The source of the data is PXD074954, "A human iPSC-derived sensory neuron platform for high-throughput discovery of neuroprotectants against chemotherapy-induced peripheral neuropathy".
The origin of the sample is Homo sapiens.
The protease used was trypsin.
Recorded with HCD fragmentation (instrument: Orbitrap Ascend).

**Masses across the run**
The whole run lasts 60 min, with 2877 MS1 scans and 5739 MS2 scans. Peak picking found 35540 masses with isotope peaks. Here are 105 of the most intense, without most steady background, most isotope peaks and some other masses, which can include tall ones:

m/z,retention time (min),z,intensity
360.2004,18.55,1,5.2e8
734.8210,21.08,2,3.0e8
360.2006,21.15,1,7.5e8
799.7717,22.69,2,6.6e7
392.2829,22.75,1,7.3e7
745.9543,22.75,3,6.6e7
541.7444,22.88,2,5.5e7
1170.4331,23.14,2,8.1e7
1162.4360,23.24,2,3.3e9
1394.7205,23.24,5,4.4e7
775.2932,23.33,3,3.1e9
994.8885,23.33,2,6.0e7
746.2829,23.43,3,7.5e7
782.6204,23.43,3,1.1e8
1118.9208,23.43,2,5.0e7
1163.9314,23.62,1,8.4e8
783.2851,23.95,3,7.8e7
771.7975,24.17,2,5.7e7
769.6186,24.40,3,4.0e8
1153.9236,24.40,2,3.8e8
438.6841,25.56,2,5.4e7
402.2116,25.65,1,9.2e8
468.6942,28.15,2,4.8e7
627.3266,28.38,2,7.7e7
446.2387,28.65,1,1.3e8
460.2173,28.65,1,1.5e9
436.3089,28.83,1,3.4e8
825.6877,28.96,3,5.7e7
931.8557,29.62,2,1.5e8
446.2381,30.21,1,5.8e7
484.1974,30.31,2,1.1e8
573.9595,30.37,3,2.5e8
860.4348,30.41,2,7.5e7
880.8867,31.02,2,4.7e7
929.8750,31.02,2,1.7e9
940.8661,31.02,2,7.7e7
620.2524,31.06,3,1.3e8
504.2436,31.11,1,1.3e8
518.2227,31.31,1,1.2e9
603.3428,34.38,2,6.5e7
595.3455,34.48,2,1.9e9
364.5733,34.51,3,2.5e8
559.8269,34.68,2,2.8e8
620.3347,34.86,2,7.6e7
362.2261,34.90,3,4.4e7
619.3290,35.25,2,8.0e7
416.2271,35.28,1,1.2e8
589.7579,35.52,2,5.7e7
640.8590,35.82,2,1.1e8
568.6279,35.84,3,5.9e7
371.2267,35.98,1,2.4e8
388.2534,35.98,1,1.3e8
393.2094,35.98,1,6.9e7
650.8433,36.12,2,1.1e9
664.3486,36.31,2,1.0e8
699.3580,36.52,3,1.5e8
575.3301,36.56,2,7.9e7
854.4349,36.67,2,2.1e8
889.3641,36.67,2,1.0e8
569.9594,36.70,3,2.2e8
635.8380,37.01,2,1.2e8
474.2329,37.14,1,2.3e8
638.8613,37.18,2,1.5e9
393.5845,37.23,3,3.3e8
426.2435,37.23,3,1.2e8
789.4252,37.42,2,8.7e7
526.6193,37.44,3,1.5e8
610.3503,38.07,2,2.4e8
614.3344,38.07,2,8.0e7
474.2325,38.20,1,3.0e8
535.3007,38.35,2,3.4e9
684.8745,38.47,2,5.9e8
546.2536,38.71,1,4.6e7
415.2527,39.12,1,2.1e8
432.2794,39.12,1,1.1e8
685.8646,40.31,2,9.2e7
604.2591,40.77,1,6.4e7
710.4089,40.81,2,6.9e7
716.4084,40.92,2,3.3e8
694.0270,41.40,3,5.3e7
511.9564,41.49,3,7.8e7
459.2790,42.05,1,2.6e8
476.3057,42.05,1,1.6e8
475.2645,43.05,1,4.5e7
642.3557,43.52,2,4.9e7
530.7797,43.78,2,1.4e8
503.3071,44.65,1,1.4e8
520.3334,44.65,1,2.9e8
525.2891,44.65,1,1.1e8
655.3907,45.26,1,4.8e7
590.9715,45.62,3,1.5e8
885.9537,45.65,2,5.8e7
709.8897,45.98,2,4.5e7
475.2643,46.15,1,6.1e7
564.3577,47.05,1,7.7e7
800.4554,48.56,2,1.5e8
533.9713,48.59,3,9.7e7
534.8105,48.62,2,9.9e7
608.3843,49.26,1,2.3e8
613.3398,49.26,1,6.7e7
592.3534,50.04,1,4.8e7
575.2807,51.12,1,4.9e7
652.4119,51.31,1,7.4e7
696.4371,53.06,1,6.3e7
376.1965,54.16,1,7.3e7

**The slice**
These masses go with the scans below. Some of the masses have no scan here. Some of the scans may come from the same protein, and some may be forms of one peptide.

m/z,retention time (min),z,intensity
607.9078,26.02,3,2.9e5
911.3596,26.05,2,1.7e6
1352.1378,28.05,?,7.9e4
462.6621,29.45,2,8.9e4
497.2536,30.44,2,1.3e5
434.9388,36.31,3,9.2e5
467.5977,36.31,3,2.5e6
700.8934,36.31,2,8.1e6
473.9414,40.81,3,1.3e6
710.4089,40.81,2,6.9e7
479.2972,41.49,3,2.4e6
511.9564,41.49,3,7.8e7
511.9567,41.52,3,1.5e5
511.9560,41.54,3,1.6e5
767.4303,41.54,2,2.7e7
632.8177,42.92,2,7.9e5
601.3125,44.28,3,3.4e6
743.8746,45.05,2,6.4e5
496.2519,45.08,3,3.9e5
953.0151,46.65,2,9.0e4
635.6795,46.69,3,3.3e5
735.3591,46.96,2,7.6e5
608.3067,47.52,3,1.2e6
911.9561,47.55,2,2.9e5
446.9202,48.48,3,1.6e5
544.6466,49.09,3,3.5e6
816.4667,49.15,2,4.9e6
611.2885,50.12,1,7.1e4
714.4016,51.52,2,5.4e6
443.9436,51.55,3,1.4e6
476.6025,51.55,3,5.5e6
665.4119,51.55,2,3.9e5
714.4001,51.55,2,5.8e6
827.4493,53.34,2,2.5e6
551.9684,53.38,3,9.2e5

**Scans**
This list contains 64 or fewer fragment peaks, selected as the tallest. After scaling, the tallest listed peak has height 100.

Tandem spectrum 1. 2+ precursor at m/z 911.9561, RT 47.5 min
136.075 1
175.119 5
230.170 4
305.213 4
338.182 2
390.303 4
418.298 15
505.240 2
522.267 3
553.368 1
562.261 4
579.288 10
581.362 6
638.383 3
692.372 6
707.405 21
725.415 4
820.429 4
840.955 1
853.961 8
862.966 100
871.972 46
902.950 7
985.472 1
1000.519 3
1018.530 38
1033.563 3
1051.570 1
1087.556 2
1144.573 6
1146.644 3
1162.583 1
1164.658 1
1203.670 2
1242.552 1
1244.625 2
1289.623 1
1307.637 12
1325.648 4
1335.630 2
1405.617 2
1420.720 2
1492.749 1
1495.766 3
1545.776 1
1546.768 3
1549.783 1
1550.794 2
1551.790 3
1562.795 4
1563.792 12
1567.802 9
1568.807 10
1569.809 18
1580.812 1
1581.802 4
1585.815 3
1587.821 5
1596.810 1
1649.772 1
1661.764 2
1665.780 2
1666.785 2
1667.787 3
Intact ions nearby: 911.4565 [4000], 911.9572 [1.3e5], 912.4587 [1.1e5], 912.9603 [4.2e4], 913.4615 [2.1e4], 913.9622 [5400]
Matches: {"(tmtpro)-LYGS(ph)PTQIGPSYR": "98%"}
Fragment matches: 175.119 = y1; 338.182 = y2; 522.267 = y4; 579.288 = y5; 692.372 = y6; 820.429 = y7; 1018.530 = y9; 1242.552 = y11; 1405.617 = y12; 418.298 = b1; 581.362 = b2; 638.383 = b3; 1244.625 = b8; 505.240 = y4-NH3; 562.261 = y5-NH3; 1000.519 = y9-H2O; 1087.556 = y10-H3PO4; 1144.573 = y11-H3PO4; 1307.637 = y12-H3PO4; 707.405 = b4-H3PO4; 985.472 = b6-H2O; 1033.563 = b7-H3PO4; 1146.644 = b8-H3PO4; 1203.670 = b9-H3PO4; 390.303 = a1; 553.368 = a2; 862.966 = parent-H3PO4 2+; 902.950 = parent-H2O 2+; 136.075 = immonium Y; 305.213 = intact tag

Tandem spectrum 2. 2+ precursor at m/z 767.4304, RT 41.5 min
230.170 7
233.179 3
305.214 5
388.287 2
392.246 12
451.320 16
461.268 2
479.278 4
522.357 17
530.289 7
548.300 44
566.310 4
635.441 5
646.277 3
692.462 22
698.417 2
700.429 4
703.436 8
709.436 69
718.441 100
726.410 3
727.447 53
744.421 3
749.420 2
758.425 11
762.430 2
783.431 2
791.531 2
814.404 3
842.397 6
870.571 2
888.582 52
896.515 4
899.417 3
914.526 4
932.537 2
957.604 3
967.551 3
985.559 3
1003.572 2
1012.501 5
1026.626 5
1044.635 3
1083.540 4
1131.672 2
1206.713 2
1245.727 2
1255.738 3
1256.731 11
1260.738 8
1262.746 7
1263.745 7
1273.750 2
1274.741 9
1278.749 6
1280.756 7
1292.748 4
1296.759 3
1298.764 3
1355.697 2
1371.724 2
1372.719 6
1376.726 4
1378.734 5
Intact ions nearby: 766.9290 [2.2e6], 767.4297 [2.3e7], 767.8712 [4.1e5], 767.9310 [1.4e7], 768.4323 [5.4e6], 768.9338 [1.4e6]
Matches: {"(tmtpro)-SSS(ph)PVGLAK(tmtpro)": "99%"}
Fragment matches: 451.320 = y1; 522.357 = y2; 635.441 = y3; 692.462 = y4; 791.531 = y5; 888.582 = y6; 392.246 = b1; 479.278 = b2; 646.277 = b3; 842.397 = b5; 899.417 = b6; 1012.501 = b7; 1083.540 = b8; 957.604 = y7-H3PO4; 1044.635 = y8-H3PO4; 461.268 = b2-H2O; 548.300 = b3-H3PO4; 744.421 = b5-H3PO4; 914.526 = b7-H3PO4; 985.559 = b8-H3PO4; 814.404 = a5; 718.441 = parent-H3PO4 2+; 758.425 = parent-H2O 2+; 305.214 = intact tag

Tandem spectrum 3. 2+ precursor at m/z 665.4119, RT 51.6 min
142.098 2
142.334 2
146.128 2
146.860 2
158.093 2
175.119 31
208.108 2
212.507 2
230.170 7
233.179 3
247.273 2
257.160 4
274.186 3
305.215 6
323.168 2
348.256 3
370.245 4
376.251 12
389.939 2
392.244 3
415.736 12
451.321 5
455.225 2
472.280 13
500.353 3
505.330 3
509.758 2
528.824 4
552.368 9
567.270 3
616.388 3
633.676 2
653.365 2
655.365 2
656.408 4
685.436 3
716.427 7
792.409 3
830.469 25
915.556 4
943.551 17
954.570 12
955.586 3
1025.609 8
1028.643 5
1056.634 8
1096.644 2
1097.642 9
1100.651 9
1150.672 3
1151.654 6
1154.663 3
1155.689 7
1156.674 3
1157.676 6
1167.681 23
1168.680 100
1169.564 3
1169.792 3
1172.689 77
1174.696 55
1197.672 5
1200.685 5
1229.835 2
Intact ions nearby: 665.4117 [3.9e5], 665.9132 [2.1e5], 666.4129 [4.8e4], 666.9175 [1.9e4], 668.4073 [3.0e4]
Matches: {"(tmtpro)-AISS(-h2o)ANLLVR": "45%", "(tmtpro)-AIS(-h2o)SANLLVR": "40%"}
The site of the modification is ambiguous.
Fragment matches for the leading candidate: 175.119 = y1; 274.186 = y2; 500.353 = y4; 685.436 = y6; 954.570 = y9; 376.251 = b1; 716.427 = b5; 830.469 = b6; 943.551 = b7; 1056.634 = b8; 158.093 = y1-NH3; 257.160 = y2-NH3; 370.245 = y3-NH3; 348.256 = a1; 915.556 = a7; 1028.643 = a8; 656.408 = parent-H2O 2+; 305.215 = intact tag

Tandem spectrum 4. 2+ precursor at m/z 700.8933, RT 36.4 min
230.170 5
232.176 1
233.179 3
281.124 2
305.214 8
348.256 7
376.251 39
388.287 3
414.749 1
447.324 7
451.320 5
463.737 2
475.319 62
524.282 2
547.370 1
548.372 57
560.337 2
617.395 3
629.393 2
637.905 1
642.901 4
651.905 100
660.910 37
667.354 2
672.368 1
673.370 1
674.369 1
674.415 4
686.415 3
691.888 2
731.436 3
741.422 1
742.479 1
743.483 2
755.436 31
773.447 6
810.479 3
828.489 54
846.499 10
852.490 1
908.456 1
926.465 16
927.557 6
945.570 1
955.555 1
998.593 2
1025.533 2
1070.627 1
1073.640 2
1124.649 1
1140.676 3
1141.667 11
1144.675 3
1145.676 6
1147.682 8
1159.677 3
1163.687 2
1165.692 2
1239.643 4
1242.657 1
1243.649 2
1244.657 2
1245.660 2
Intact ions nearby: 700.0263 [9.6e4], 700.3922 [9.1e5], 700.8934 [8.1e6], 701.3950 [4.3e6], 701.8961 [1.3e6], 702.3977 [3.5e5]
Matches: {"(tmtpro)-AVPGGS(ph)PK(tmtpro)": "99%"}
Fragment matches: 451.320 = y1; 548.372 = y2; 926.465 = y6; 463.737 = y6 2+; 1025.533 = y7; 376.251 = b1; 475.319 = b2; 629.393 = b4; 686.415 = b5; 617.395 = y3-H3PO4; 674.415 = y4-H3PO4; 731.436 = y5-H3PO4; 828.489 = y6-H3PO4; 908.456 = y6-H2O; 414.749 = y6-H3PO4 2+; 927.557 = y7-H3PO4; 755.436 = b6-H3PO4; 852.490 = b7-H3PO4; 348.256 = a1; 447.324 = a2; 651.905 = parent-H3PO4 2+; 691.888 = parent-H2O 2+; 305.214 = intact tag

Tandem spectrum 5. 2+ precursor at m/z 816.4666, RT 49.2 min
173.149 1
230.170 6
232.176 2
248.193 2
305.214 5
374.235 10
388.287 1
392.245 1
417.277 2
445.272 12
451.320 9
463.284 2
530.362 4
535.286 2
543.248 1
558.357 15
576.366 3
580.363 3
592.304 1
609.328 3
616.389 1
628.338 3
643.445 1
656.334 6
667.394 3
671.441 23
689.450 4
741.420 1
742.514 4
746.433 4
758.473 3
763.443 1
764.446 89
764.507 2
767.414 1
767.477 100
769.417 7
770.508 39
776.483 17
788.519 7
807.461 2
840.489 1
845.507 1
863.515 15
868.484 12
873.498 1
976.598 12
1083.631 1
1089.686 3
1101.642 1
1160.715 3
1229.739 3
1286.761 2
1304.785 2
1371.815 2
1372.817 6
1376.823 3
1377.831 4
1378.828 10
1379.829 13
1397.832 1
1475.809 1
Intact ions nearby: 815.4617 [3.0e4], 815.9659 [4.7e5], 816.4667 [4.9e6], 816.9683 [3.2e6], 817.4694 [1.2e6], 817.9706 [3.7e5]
Matches: {"(tmtpro)-S(ph)AILVPSEK(tmtpro)": "99%"}
Fragment matches: 451.320 = y1; 580.363 = y2; 667.394 = y3; 764.446 = y4; 863.515 = y5; 976.598 = y6; 1089.686 = y7; 1160.715 = y8; 543.248 = b2; 656.334 = b3; 769.417 = b4; 868.484 = b5; 746.433 = y4-H2O; 845.507 = y5-H2O; 445.272 = b2-H3PO4; 558.357 = b3-H3PO4; 671.441 = b4-H3PO4; 770.508 = b5-H3PO4; 1083.631 = b8-H3PO4; 628.338 = a3; 741.420 = a4; 840.489 = a5; 767.477 = parent-H3PO4 2+; 807.461 = parent-H2O 2+; 305.214 = intact tag

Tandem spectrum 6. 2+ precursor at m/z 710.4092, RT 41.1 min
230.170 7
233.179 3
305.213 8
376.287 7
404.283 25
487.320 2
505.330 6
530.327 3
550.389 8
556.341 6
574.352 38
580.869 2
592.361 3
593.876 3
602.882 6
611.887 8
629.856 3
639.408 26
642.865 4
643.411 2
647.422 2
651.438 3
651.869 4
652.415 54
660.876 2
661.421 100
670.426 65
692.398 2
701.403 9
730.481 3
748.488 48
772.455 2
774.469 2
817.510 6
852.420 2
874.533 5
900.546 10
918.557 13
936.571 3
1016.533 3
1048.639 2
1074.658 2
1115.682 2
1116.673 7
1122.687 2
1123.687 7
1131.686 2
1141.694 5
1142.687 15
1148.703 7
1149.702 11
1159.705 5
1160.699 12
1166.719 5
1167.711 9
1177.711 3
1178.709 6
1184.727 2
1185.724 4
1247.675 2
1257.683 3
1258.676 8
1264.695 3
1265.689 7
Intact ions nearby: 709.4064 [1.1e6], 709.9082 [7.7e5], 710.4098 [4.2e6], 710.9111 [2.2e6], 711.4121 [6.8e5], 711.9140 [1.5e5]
Matches: {"(tmtpro)-VTS(ph)PTK(tmtpro)V": "99%"}
Fragment matches: 550.389 = y2; 651.438 = y3; 748.488 = y4; 1016.533 = y6; 404.283 = b1; 505.330 = b2; 651.869 = b6 2+; 730.481 = y4-H2O; 817.510 = y5-H3PO4; 918.557 = y6-H3PO4; 487.320 = b2-H2O; 574.352 = b3-H3PO4; 772.455 = b5-H3PO4; 852.420 = b5-H2O; 602.882 = b6-H3PO4 2+; 642.865 = b6-H2O 2+; 376.287 = a1; 661.421 = parent-H3PO4 2+; 701.403 = parent-H2O 2+; 305.213 = intact tag

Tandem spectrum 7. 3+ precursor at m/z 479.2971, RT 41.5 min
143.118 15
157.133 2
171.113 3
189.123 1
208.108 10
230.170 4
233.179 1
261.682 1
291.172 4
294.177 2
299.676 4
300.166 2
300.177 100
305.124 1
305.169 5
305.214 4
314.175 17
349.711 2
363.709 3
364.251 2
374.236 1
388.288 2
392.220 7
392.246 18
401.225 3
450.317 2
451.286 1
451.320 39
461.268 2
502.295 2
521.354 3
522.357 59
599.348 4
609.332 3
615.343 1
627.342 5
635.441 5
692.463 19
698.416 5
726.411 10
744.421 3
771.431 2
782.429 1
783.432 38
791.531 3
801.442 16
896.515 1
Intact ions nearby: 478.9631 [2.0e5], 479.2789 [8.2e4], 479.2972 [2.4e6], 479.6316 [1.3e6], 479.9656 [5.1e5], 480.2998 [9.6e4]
Matches: {"(tmtpro)-SS(-h2o)SPVGLAK(tmtpro)": "45%", "(tmtpro)-SSS(-h2o)PVGLAK(tmtpro)": "40%"}
The site of the modification is ambiguous.
Fragment matches for the leading candidate: 451.320 = y1; 522.357 = y2; 261.682 = y2 2+; 635.441 = y3; 692.463 = y4; 791.531 = y5; 392.246 = b1; 461.268 = b2; 744.421 = b5; 801.442 = b6; 627.342 = b4-H2O; 726.411 = b5-H2O; 783.432 = b6-H2O; 896.515 = b7-H2O; 364.251 = a1; 143.118 = internal GL-CO; 171.113 = internal GL; 305.214 = intact tag

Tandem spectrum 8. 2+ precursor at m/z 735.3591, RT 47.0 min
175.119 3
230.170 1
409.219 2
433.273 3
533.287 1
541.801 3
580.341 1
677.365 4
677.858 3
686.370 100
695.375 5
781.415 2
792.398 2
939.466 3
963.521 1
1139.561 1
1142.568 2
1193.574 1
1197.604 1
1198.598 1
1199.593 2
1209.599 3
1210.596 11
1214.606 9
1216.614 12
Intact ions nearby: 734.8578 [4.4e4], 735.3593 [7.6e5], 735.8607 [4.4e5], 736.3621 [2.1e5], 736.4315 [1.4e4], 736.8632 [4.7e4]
Matches: {"(tmtpro)-QFSNIS(ph)FSR": "95%"}
Fragment matches: 175.119 = y1; 409.219 = y3; 433.273 = b1; 580.341 = b2; 781.415 = b4; 792.398 = y7-H3PO4; 939.466 = y8-H3PO4; 963.521 = b6-H3PO4; 686.370 = parent-H3PO4 2+

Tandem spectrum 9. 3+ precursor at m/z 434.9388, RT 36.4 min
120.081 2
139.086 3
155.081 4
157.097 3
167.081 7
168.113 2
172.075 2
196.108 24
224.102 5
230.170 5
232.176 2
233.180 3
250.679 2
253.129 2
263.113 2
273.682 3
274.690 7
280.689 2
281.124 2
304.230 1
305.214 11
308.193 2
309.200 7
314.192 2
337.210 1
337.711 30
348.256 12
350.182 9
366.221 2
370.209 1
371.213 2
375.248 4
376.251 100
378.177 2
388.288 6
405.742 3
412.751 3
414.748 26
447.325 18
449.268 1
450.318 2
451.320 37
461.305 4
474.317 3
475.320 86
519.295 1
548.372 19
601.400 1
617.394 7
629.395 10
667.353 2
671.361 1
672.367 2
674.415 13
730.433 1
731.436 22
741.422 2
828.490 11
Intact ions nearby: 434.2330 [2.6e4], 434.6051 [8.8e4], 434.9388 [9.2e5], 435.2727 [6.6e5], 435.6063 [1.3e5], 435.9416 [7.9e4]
Against scan 4, this peptide measures about 97.98 Da lighter. Recurring here: scan 4's b1, b2, b4, y1 and y2. Shifted by that mass, divided by the ion's charge: scan 4's y6 to 828.490, y6 2+ to 414.748.
Matches: {"(tmtpro)-AVPGGS(-h2o)PK(tmtpro)": "90%"}
Fragment matches: 451.320 = y1; 548.372 = y2; 274.690 = y2 2+; 617.394 = y3; 309.200 = y3 2+; 674.415 = y4; 337.711 = y4 2+; 731.436 = y5; 366.221 = y5 2+; 828.490 = y6; 414.748 = y6 2+; 376.251 = b1; 475.320 = b2; 629.395 = b4; 405.742 = y6-H2O 2+; 348.256 = a1; 447.325 = a2; 601.400 = a4; 139.086 = internal S(-h2o)P-CO; 155.081 = internal PG; 167.081 = internal S(-h2o)P; 224.102 = internal GS(-h2o)P; 281.124 = internal PGGS(-h2o); 378.177 = internal PGGS(-h2o)P; 305.214 = intact tag

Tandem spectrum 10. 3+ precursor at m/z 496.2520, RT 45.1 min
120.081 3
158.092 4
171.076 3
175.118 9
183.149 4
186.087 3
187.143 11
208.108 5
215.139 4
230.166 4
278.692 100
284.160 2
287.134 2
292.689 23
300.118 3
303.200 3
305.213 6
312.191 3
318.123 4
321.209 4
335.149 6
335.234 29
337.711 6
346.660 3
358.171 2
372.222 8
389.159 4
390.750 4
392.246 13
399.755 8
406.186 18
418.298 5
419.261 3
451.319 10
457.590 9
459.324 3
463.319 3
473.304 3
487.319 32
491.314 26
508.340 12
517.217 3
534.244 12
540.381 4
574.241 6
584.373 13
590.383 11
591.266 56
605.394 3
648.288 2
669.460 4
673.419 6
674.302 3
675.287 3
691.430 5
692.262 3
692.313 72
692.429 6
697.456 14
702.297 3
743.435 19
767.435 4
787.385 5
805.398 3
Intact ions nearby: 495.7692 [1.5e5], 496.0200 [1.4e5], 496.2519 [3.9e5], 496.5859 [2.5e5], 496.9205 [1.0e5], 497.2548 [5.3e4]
Matches: {"(tmtpro)-LS(ph)PLTGQAC(cam)R": "99%"}
Fragment matches: 175.118 = y1; 335.149 = y2; 406.186 = y3; 534.244 = y4; 591.266 = y5; 692.313 = y6; 346.660 = y6 2+; 805.398 = y7; 418.298 = b1; 158.092 = y1-NH3; 318.123 = y2-NH3; 389.159 = y3-NH3; 517.217 = y4-NH3; 574.241 = y5-NH3; 674.302 = y6-H2O; 675.287 = y6-NH3; 787.385 = y7-H2O; 487.319 = b2-H3PO4; 584.373 = b3-H3PO4; 697.456 = b4-H3PO4; 186.087 = internal GQ; 187.143 = internal LT-CO; 215.139 = internal LT; 287.134 = internal TGQ; 312.191 = internal PLT; 358.171 = internal TGQA; 305.213 = intact tag

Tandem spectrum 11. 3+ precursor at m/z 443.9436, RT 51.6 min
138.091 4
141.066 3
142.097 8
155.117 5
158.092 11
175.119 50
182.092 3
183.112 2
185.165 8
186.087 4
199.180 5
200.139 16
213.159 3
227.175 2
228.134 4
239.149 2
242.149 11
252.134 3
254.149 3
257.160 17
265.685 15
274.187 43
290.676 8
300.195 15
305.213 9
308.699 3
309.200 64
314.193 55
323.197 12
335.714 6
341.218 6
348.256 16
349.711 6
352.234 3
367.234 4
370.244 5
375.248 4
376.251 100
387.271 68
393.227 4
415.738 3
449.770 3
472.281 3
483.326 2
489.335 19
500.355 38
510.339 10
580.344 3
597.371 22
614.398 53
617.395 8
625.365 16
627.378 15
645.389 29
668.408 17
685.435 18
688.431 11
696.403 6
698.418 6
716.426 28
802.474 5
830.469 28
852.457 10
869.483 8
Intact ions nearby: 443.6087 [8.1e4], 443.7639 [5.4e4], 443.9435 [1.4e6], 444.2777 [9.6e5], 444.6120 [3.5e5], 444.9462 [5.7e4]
Matches: {"(tmtpro)-AIS(-h2o)SANLLVR": "50%", "(tmtpro)-AISS(-h2o)ANLLVR": "40%"}
The site of the modification is ambiguous.
Fragment matches for the leading candidate: 175.119 = y1; 274.187 = y2; 387.271 = y3; 500.355 = y4; 614.398 = y5; 685.435 = y6; 376.251 = b1; 489.335 = b2; 645.389 = b4; 716.426 = b5; 830.469 = b6; 158.092 = y1-NH3; 257.160 = y2-NH3; 370.244 = y3-NH3; 483.326 = y4-NH3; 597.371 = y5-NH3; 668.408 = y6-NH3; 627.378 = b4-H2O; 698.418 = b5-H2O; 348.256 = a1; 617.395 = a4; 688.431 = a5; 802.474 = a6; 155.117 = internal IS(-h2o)-CO; 183.112 = internal IS(-h2o); 185.165 = internal LV-CO; 186.087 = internal AN; 199.180 = internal LL-CO; 200.139 = internal NL-CO; 213.159 = internal LV; 227.175 = internal LL; 228.134 = internal NL; 341.218 = internal NLL; 305.213 = intact tag

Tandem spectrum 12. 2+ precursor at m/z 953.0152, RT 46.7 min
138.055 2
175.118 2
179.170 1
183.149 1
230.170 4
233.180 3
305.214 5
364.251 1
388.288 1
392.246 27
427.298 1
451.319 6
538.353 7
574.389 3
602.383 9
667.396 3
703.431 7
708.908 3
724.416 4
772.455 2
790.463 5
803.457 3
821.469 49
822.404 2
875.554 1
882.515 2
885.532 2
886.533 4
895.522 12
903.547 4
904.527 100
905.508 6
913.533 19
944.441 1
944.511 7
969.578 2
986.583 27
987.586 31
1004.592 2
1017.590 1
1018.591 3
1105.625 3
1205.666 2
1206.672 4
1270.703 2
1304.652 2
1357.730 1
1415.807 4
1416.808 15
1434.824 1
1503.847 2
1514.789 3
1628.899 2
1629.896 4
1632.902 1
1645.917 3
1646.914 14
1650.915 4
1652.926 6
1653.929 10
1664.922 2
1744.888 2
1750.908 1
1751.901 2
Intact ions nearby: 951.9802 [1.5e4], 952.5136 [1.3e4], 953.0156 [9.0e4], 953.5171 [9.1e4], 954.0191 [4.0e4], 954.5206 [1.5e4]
Matches: {"(tmtpro)-SPITSLT(ph)PGESK(tmtpro)": "99%"}
Fragment matches: 451.319 = y1; 538.353 = y2; 667.396 = y3; 724.416 = y4; 821.469 = y5; 392.246 = b1; 602.383 = b3; 703.431 = b4; 790.463 = b5; 903.547 = b6; 803.457 = y5-H2O; 1017.590 = y7-H3PO4; 1205.666 = y9-H3PO4; 1415.807 = y11-H3PO4; 772.455 = b5-H2O; 885.532 = b6-H2O; 986.583 = b7-H3PO4; 364.251 = a1; 574.389 = a3; 875.554 = a6; 305.214 = intact tag; 987.586 = b7-H3PO4 M+1

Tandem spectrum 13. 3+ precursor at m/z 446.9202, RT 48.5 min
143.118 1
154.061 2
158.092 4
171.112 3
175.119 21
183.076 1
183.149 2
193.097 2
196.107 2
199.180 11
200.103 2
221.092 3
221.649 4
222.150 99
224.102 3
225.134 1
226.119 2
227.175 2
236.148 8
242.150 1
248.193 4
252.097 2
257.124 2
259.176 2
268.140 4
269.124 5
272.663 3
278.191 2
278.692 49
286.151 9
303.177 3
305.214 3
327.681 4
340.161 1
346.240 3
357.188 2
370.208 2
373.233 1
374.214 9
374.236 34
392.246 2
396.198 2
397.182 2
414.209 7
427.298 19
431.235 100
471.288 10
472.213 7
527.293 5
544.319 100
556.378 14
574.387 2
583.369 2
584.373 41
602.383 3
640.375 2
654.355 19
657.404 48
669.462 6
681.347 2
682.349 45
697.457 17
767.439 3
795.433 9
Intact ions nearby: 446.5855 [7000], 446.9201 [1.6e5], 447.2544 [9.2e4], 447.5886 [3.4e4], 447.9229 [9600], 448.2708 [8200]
Matches: {"(tmtpro)-S(ph)PLLLGAQR": "99%"}
Fragment matches: 175.119 = y1; 303.177 = y2; 374.214 = y3; 431.235 = y4; 544.319 = y5; 272.663 = y5 2+; 657.404 = y6; 472.213 = b1; 682.349 = b3; 795.433 = b4; 158.092 = y1-NH3; 286.151 = y2-NH3; 357.188 = y3-NH3; 414.209 = y4-NH3; 527.293 = y5-NH3; 640.375 = y6-NH3; 471.288 = b2-H3PO4; 584.373 = b3-H3PO4; 697.457 = b4-H3PO4; 654.355 = a3; 767.439 = a4; 143.118 = internal LG-CO; 171.112 = internal LG; 199.180 = internal LL-CO; 200.103 = internal AQ; 227.175 = internal LL; 242.150 = internal LGA; 257.124 = internal GAQ; 370.208 = internal LGAQ; 305.214 = intact tag

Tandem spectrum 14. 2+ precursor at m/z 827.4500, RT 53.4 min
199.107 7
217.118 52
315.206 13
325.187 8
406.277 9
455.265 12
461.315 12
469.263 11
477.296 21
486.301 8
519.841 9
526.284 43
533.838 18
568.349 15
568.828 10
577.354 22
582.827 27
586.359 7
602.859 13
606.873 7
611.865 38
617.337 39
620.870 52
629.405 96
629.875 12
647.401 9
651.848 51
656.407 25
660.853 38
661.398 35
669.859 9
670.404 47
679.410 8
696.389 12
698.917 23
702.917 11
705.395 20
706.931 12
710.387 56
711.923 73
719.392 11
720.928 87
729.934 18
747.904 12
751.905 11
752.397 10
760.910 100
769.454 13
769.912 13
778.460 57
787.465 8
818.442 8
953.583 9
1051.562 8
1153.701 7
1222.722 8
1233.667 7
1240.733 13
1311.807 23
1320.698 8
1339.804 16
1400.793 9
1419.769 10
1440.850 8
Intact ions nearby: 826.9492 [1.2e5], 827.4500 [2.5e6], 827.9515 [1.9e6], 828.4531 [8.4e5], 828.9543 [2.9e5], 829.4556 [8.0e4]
Matches: {"(tmtpro)-RVS(ph)PLNLSSVTP": "95%"}
Fragment matches: 217.118 = y2; 461.315 = b1; 1051.562 = b6; 526.284 = b6 2+; 582.827 = b7 2+; 669.859 = b9 2+; 719.392 = b10 2+; 769.912 = b11 2+; 199.107 = y2-H2O; 629.405 = b3-H3PO4; 953.583 = b6-H3PO4; 477.296 = b6-H3PO4 2+; 533.838 = b7-H3PO4 2+; 1153.701 = b8-H3PO4; 1233.667 = b8-H2O; 577.354 = b8-H3PO4 2+; 617.337 = b8-H2O 2+; 1240.733 = b9-H3PO4; 1320.698 = b9-H2O; 620.870 = b9-H3PO4 2+; 660.853 = b9-H2O 2+; 1339.804 = b10-H3PO4; 1419.769 = b10-H2O; 670.404 = b10-H3PO4 2+; 710.387 = b10-H2O 2+; 1440.850 = b11-H3PO4; 720.928 = b11-H3PO4 2+; 760.910 = b11-H2O 2+; 778.460 = parent-H3PO4 2+; 818.442 = parent-H2O 2+; 325.187 = internal PLN

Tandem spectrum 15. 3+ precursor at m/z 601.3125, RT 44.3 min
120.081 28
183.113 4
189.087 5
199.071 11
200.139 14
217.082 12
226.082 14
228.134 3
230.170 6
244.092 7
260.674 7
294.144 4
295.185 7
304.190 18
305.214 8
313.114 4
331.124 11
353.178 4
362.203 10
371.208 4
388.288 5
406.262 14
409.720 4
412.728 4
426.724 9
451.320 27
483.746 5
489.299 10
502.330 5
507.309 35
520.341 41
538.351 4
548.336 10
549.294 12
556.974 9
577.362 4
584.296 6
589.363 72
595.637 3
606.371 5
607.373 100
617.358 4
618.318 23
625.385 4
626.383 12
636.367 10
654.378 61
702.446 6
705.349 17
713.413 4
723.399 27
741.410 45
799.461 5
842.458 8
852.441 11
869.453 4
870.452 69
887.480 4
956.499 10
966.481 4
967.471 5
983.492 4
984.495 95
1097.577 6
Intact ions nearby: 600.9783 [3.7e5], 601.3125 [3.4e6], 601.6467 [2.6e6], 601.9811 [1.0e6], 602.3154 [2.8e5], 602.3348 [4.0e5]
Matches: {"(tmtpro)-TTFSENLSS(ph)K(tmtpro)": "99%"}
Fragment matches: 451.320 = y1; 618.318 = y2; 705.349 = y3; 353.178 = y3 2+; 409.720 = y4 2+; 406.262 = b1; 507.309 = b2; 654.378 = b3; 741.410 = b4; 870.452 = b5; 984.495 = b6; 1097.577 = b7; 520.341 = y2-H3PO4; 260.674 = y2-H3PO4 2+; 607.373 = y3-H3PO4; 304.190 = y3-H3PO4 2+; 489.299 = b2-H2O; 636.367 = b3-H2O; 723.399 = b4-H2O; 852.441 = b5-H2O; 966.481 = b6-H2O; 967.471 = b6-NH3; 626.383 = a3; 713.413 = a4; 842.458 = a5; 956.499 = a6; 595.637 = parent-NH3 3+; 189.087 = internal SE-CO; 199.071 = internal SE-H2O; 200.139 = internal NL-CO; 217.082 = internal SE; 226.082 = internal EN-H2O; 228.134 = internal NL; 244.092 = internal EN; 313.114 = internal SEN-H2O; 331.124 = internal SEN; 120.081 = immonium F; 305.214 = intact tag

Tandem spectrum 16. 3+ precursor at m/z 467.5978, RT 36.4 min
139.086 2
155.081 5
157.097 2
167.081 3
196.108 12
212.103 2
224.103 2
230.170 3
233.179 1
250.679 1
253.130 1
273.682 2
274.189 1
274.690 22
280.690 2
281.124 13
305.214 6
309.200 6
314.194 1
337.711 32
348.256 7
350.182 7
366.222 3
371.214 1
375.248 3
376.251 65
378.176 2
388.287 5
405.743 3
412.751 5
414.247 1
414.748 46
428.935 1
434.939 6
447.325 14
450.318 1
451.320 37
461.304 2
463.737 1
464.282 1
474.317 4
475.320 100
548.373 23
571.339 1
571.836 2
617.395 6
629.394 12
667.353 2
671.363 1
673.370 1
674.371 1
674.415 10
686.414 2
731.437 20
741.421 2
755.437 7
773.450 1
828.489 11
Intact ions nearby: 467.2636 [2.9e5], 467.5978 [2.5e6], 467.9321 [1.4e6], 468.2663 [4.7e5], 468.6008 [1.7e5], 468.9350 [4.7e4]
The same neutral mass as scan 4, at another charge and at about the same time. Shared peaks include scan 4's b1, b2, b4, b5, y1, y2 and y6 2+.
Matches: {"(tmtpro)-AVPGGS(ph)PK(tmtpro)": "99%"}
Fragment matches: 451.320 = y1; 548.373 = y2; 274.690 = y2 2+; 463.737 = y6 2+; 376.251 = b1; 475.320 = b2; 629.394 = b4; 686.414 = b5; 617.395 = y3-H3PO4; 309.200 = y3-H3PO4 2+; 674.415 = y4-H3PO4; 337.711 = y4-H3PO4 2+; 731.437 = y5-H3PO4; 366.222 = y5-H3PO4 2+; 828.489 = y6-H3PO4; 414.748 = y6-H3PO4 2+; 464.282 = y7-H3PO4 2+; 755.437 = b6-H3PO4; 348.256 = a1; 447.325 = a2; 434.939 = parent-H3PO4 3+; 155.081 = internal PG; 212.103 = internal PGG; 305.214 = intact tag

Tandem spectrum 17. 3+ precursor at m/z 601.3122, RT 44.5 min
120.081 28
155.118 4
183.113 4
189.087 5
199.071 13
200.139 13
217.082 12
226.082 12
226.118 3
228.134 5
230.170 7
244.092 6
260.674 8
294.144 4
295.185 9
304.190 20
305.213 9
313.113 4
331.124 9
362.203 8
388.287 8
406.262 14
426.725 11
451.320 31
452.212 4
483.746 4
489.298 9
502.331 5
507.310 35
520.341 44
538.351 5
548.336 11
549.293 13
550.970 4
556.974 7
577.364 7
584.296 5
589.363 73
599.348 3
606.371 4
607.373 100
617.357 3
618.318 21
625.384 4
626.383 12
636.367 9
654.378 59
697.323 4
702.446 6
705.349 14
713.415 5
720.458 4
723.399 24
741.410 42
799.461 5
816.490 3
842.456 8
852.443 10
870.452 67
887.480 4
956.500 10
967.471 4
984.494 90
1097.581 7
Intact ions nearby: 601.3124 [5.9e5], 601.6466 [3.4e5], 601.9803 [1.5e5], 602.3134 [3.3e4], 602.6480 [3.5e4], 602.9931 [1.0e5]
The same precursor as scan 15 and at about the same time. The peaks in common include that scan's b3, b4, b5, b6, b7, y1, y2 and y3.
Matches: {"(tmtpro)-TTFSENLSS(ph)K(tmtpro)": "99%"}
Fragment matches: 451.320 = y1; 618.318 = y2; 705.349 = y3; 406.262 = b1; 507.310 = b2; 654.378 = b3; 741.410 = b4; 870.452 = b5; 984.494 = b6; 1097.581 = b7; 520.341 = y2-H3PO4; 260.674 = y2-H3PO4 2+; 607.373 = y3-H3PO4; 304.190 = y3-H3PO4 2+; 720.458 = y4-H3PO4; 489.298 = b2-H2O; 636.367 = b3-H2O; 723.399 = b4-H2O; 852.443 = b5-H2O; 967.471 = b6-NH3; 626.383 = a3; 713.415 = a4; 842.456 = a5; 956.500 = a6; 189.087 = internal SE-CO; 199.071 = internal SE-H2O; 200.139 = internal NL-CO; 217.082 = internal SE; 226.082 = internal EN-H2O; 228.134 = internal NL; 244.092 = internal EN; 313.113 = internal SEN-H2O; 331.124 = internal SEN; 120.081 = immonium F; 305.213 = intact tag

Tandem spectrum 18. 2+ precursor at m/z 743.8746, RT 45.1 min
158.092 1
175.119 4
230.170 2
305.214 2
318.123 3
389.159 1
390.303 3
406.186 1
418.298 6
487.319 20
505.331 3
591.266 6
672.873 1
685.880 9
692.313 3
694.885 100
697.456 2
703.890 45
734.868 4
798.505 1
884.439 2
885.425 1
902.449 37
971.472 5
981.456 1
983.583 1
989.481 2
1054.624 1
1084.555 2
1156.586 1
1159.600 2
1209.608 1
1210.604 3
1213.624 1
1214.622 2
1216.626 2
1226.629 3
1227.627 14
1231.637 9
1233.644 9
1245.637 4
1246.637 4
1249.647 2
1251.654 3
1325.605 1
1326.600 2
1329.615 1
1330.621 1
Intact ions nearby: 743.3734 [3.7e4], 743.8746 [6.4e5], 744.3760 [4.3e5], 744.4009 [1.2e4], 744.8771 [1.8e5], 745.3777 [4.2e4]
The same neutral mass as scan 10, in a different charge state and at about the same time. Shared peaks include that scan's b1, y1, y3, y5 and y6.
Matches: {"(tmtpro)-LS(ph)PLTGQAC(cam)R": "99%"}
Fragment matches: 175.119 = y1; 406.186 = y3; 591.266 = y5; 692.313 = y6; 902.449 = y8; 418.298 = b1; 158.092 = y1-NH3; 318.123 = y2-NH3; 389.159 = y3-NH3; 884.439 = y8-H2O; 885.425 = y8-NH3; 971.472 = y9-H3PO4; 487.319 = b2-H3PO4; 697.456 = b4-H3PO4; 798.505 = b5-H3PO4; 983.583 = b7-H3PO4; 1054.624 = b8-H3PO4; 390.303 = a1; 694.885 = parent-H3PO4 2+; 734.868 = parent-H2O 2+; 305.214 = intact tag

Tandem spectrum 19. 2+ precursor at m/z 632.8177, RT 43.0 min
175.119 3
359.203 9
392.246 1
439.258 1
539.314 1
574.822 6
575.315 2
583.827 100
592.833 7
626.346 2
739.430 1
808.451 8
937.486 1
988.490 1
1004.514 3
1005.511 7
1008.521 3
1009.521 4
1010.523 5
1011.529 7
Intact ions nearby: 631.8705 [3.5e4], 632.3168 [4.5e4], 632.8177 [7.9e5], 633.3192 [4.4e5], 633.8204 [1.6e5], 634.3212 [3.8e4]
Matches: {"(tmtpro)-SFSIS(ph)PSR": "99%"}
Fragment matches: 175.119 = y1; 359.203 = y3; 392.246 = b1; 539.314 = b2; 626.346 = b3; 739.430 = b4; 808.451 = b5-H3PO4; 583.827 = parent-H3PO4 2+

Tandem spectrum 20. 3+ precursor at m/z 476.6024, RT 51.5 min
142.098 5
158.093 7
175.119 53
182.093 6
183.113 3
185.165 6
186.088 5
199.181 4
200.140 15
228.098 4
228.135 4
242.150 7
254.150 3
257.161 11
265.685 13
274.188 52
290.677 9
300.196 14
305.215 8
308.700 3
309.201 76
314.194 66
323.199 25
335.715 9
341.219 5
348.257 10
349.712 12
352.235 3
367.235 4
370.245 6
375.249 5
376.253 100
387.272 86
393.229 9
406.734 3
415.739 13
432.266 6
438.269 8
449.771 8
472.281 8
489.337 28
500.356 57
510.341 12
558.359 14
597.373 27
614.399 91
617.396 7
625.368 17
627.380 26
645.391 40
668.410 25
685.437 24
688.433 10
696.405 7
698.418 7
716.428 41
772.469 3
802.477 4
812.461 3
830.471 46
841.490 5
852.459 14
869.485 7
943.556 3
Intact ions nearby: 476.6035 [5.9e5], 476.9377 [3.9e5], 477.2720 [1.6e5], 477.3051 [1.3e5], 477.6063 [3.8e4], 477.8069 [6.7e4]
Matches: {"(tmtpro)-AIS(ph)SANLLVR": "95%"}
Fragment matches: 175.119 = y1; 274.188 = y2; 387.272 = y3; 500.356 = y4; 614.399 = y5; 685.437 = y6; 772.469 = y7; 376.253 = b1; 489.337 = b2; 158.093 = y1-NH3; 257.161 = y2-NH3; 370.245 = y3-NH3; 597.373 = y5-NH3; 668.410 = y6-NH3; 841.490 = y8-H3PO4; 558.359 = b3-H3PO4; 645.391 = b4-H3PO4; 716.428 = b5-H3PO4; 830.471 = b6-H3PO4; 943.556 = b7-H3PO4; 348.257 = a1; 186.088 = internal AN; 200.140 = internal NL-CO; 228.135 = internal NL; 341.219 = internal NLL; 305.215 = intact tag

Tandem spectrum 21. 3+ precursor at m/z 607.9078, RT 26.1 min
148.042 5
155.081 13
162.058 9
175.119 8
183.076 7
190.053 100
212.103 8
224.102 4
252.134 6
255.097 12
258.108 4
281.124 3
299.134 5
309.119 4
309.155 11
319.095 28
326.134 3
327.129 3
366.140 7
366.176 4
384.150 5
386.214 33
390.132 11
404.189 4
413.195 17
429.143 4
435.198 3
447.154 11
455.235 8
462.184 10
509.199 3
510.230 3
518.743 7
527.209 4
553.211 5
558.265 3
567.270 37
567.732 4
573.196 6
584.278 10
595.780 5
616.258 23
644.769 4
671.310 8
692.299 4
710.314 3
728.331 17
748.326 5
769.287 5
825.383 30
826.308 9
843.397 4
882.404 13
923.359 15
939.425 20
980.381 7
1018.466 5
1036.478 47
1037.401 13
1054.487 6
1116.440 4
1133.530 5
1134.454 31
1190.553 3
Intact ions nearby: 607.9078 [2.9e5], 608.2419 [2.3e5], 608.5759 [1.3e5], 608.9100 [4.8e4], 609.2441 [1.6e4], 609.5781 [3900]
Matches: {"(ac)-M(ox)EAGSGPPGGPGSES(ph)PNR": "99%"}
Fragment matches: 175.119 = y1; 386.214 = y3; 553.211 = y4; 769.287 = y6; 826.308 = y7; 923.359 = y8; 462.184 = y8 2+; 980.381 = y9; 1037.401 = y10; 1134.454 = y11; 567.732 = y11 2+; 616.258 = y12 2+; 644.769 = y13 2+; 190.053 = b1; 319.095 = b2; 390.132 = b3; 447.154 = b4; 455.235 = y4-H3PO4; 584.278 = y5-H3PO4; 671.310 = y6-H3PO4; 728.331 = y7-H3PO4; 825.383 = y8-H3PO4; 413.195 = y8-H3PO4 2+; 882.404 = y9-H3PO4; 939.425 = y10-H3PO4; 1036.478 = y11-H3PO4; 1116.440 = y11-H2O; 518.743 = y11-H3PO4 2+; 1133.530 = y12-H3PO4; 567.270 = y12-H3PO4 2+; 1190.553 = y13-H3PO4; 595.780 = y13-H3PO4 2+; 255.097 = b2-CH4SO; 326.134 = b3-CH4SO; 429.143 = b4-H2O; 527.209 = b6-CH4SO; 573.196 = b6-H2O; 162.058 = a1; 155.081 = internal GP; 212.103 = internal PN; 252.134 = internal GPP; 258.108 = internal EAG; 299.134 = internal GSGP; 309.155 = internal GPPG; 366.176 = internal PGGPG

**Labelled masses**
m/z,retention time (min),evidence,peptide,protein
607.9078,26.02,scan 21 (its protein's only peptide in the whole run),(ac)-M(ox)EAGSGPPGGPGSES(ph)PNR,IQSEC2 (rests on one peptide)
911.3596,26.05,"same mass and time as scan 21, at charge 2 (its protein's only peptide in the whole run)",(ac)-M(ox)EAGSGPPGGPGSES(ph)PNR,IQSEC2 (rests on one peptide)
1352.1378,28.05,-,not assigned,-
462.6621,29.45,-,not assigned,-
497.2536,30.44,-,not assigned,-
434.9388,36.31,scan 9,(tmtpro)-AVPGGS(-h2o)PK(tmtpro),ARHGEF26
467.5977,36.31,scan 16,(tmtpro)-AVPGGS(ph)PK(tmtpro),ARHGEF26
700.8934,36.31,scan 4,(tmtpro)-AVPGGS(ph)PK(tmtpro),ARHGEF26
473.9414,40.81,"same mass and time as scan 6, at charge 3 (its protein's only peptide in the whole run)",(tmtpro)-VTS(ph)PTK(tmtpro)V,CALD1 (or a close relative) (rests on one peptide)
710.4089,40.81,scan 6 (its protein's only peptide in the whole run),(tmtpro)-VTS(ph)PTK(tmtpro)V,CALD1 (or a close relative) (rests on one peptide)
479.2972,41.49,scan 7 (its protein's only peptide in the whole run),(tmtpro)-SS(-h2o)SPVGLAK(tmtpro) (site uncertain),EIF4ENIF1 (rests on one peptide)
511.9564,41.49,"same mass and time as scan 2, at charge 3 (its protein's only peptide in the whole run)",(tmtpro)-SSS(ph)PVGLAK(tmtpro),EIF4ENIF1 (rests on one peptide)
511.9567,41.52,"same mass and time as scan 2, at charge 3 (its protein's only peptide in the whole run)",(tmtpro)-SSS(ph)PVGLAK(tmtpro),EIF4ENIF1 (rests on one peptide)
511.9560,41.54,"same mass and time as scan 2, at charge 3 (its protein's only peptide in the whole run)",(tmtpro)-SSS(ph)PVGLAK(tmtpro),EIF4ENIF1 (rests on one peptide)
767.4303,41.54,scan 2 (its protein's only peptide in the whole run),(tmtpro)-SSS(ph)PVGLAK(tmtpro),EIF4ENIF1 (rests on one peptide)
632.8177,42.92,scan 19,(tmtpro)-SFSIS(ph)PSR,SON
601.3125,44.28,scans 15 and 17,(tmtpro)-TTFSENLSS(ph)K(tmtpro),BLTP1
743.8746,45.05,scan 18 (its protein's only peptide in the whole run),(tmtpro)-LS(ph)PLTGQAC(cam)R,AKAP11 (rests on one peptide)
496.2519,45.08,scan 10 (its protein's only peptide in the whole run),(tmtpro)-LS(ph)PLTGQAC(cam)R,AKAP11 (rests on one peptide)
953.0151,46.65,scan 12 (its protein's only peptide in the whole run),(tmtpro)-SPITSLT(ph)PGESK(tmtpro),SYT11 (rests on one peptide)
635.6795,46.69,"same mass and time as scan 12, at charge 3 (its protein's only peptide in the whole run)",(tmtpro)-SPITSLT(ph)PGESK(tmtpro),SYT11 (rests on one peptide)
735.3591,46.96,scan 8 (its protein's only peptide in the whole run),(tmtpro)-QFSNIS(ph)FSR,TNRC6A (rests on one peptide)
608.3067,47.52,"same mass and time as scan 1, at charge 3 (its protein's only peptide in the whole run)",(tmtpro)-LYGS(ph)PTQIGPSYR,ASXL2 (rests on one peptide)
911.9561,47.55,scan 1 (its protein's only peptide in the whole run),(tmtpro)-LYGS(ph)PTQIGPSYR,ASXL2 (rests on one peptide)
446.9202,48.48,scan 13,(tmtpro)-S(ph)PLLLGAQR,ARHGEF26
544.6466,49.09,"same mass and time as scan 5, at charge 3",(tmtpro)-S(ph)AILVPSEK(tmtpro),MAP2
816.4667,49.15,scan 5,(tmtpro)-S(ph)AILVPSEK(tmtpro),MAP2
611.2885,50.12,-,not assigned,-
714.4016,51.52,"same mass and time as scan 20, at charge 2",(tmtpro)-AIS(ph)SANLLVR,EML3
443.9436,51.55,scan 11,(tmtpro)-AIS(-h2o)SANLLVR (site uncertain),EML3
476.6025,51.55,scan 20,(tmtpro)-AIS(ph)SANLLVR,EML3
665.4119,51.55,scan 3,(tmtpro)-AISS(-h2o)ANLLVR (site uncertain),EML3
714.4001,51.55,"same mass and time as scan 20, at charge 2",(tmtpro)-AIS(ph)SANLLVR,EML3
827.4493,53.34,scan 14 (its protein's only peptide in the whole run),(tmtpro)-RVS(ph)PLNLSSVTP,CDC23 (rests on one peptide)
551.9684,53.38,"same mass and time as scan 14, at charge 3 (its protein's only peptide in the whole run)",(tmtpro)-RVS(ph)PLNLSSVTP,CDC23 (rests on one peptide)

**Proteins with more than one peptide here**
- Scans 4, 9, 13 and 16: 2 peptides of Rho guanine nucleotide exchange factor 26 (ARHGEF26, Q96DR7). These scans cover residues 80-88 and 119-126 of its 871 residues.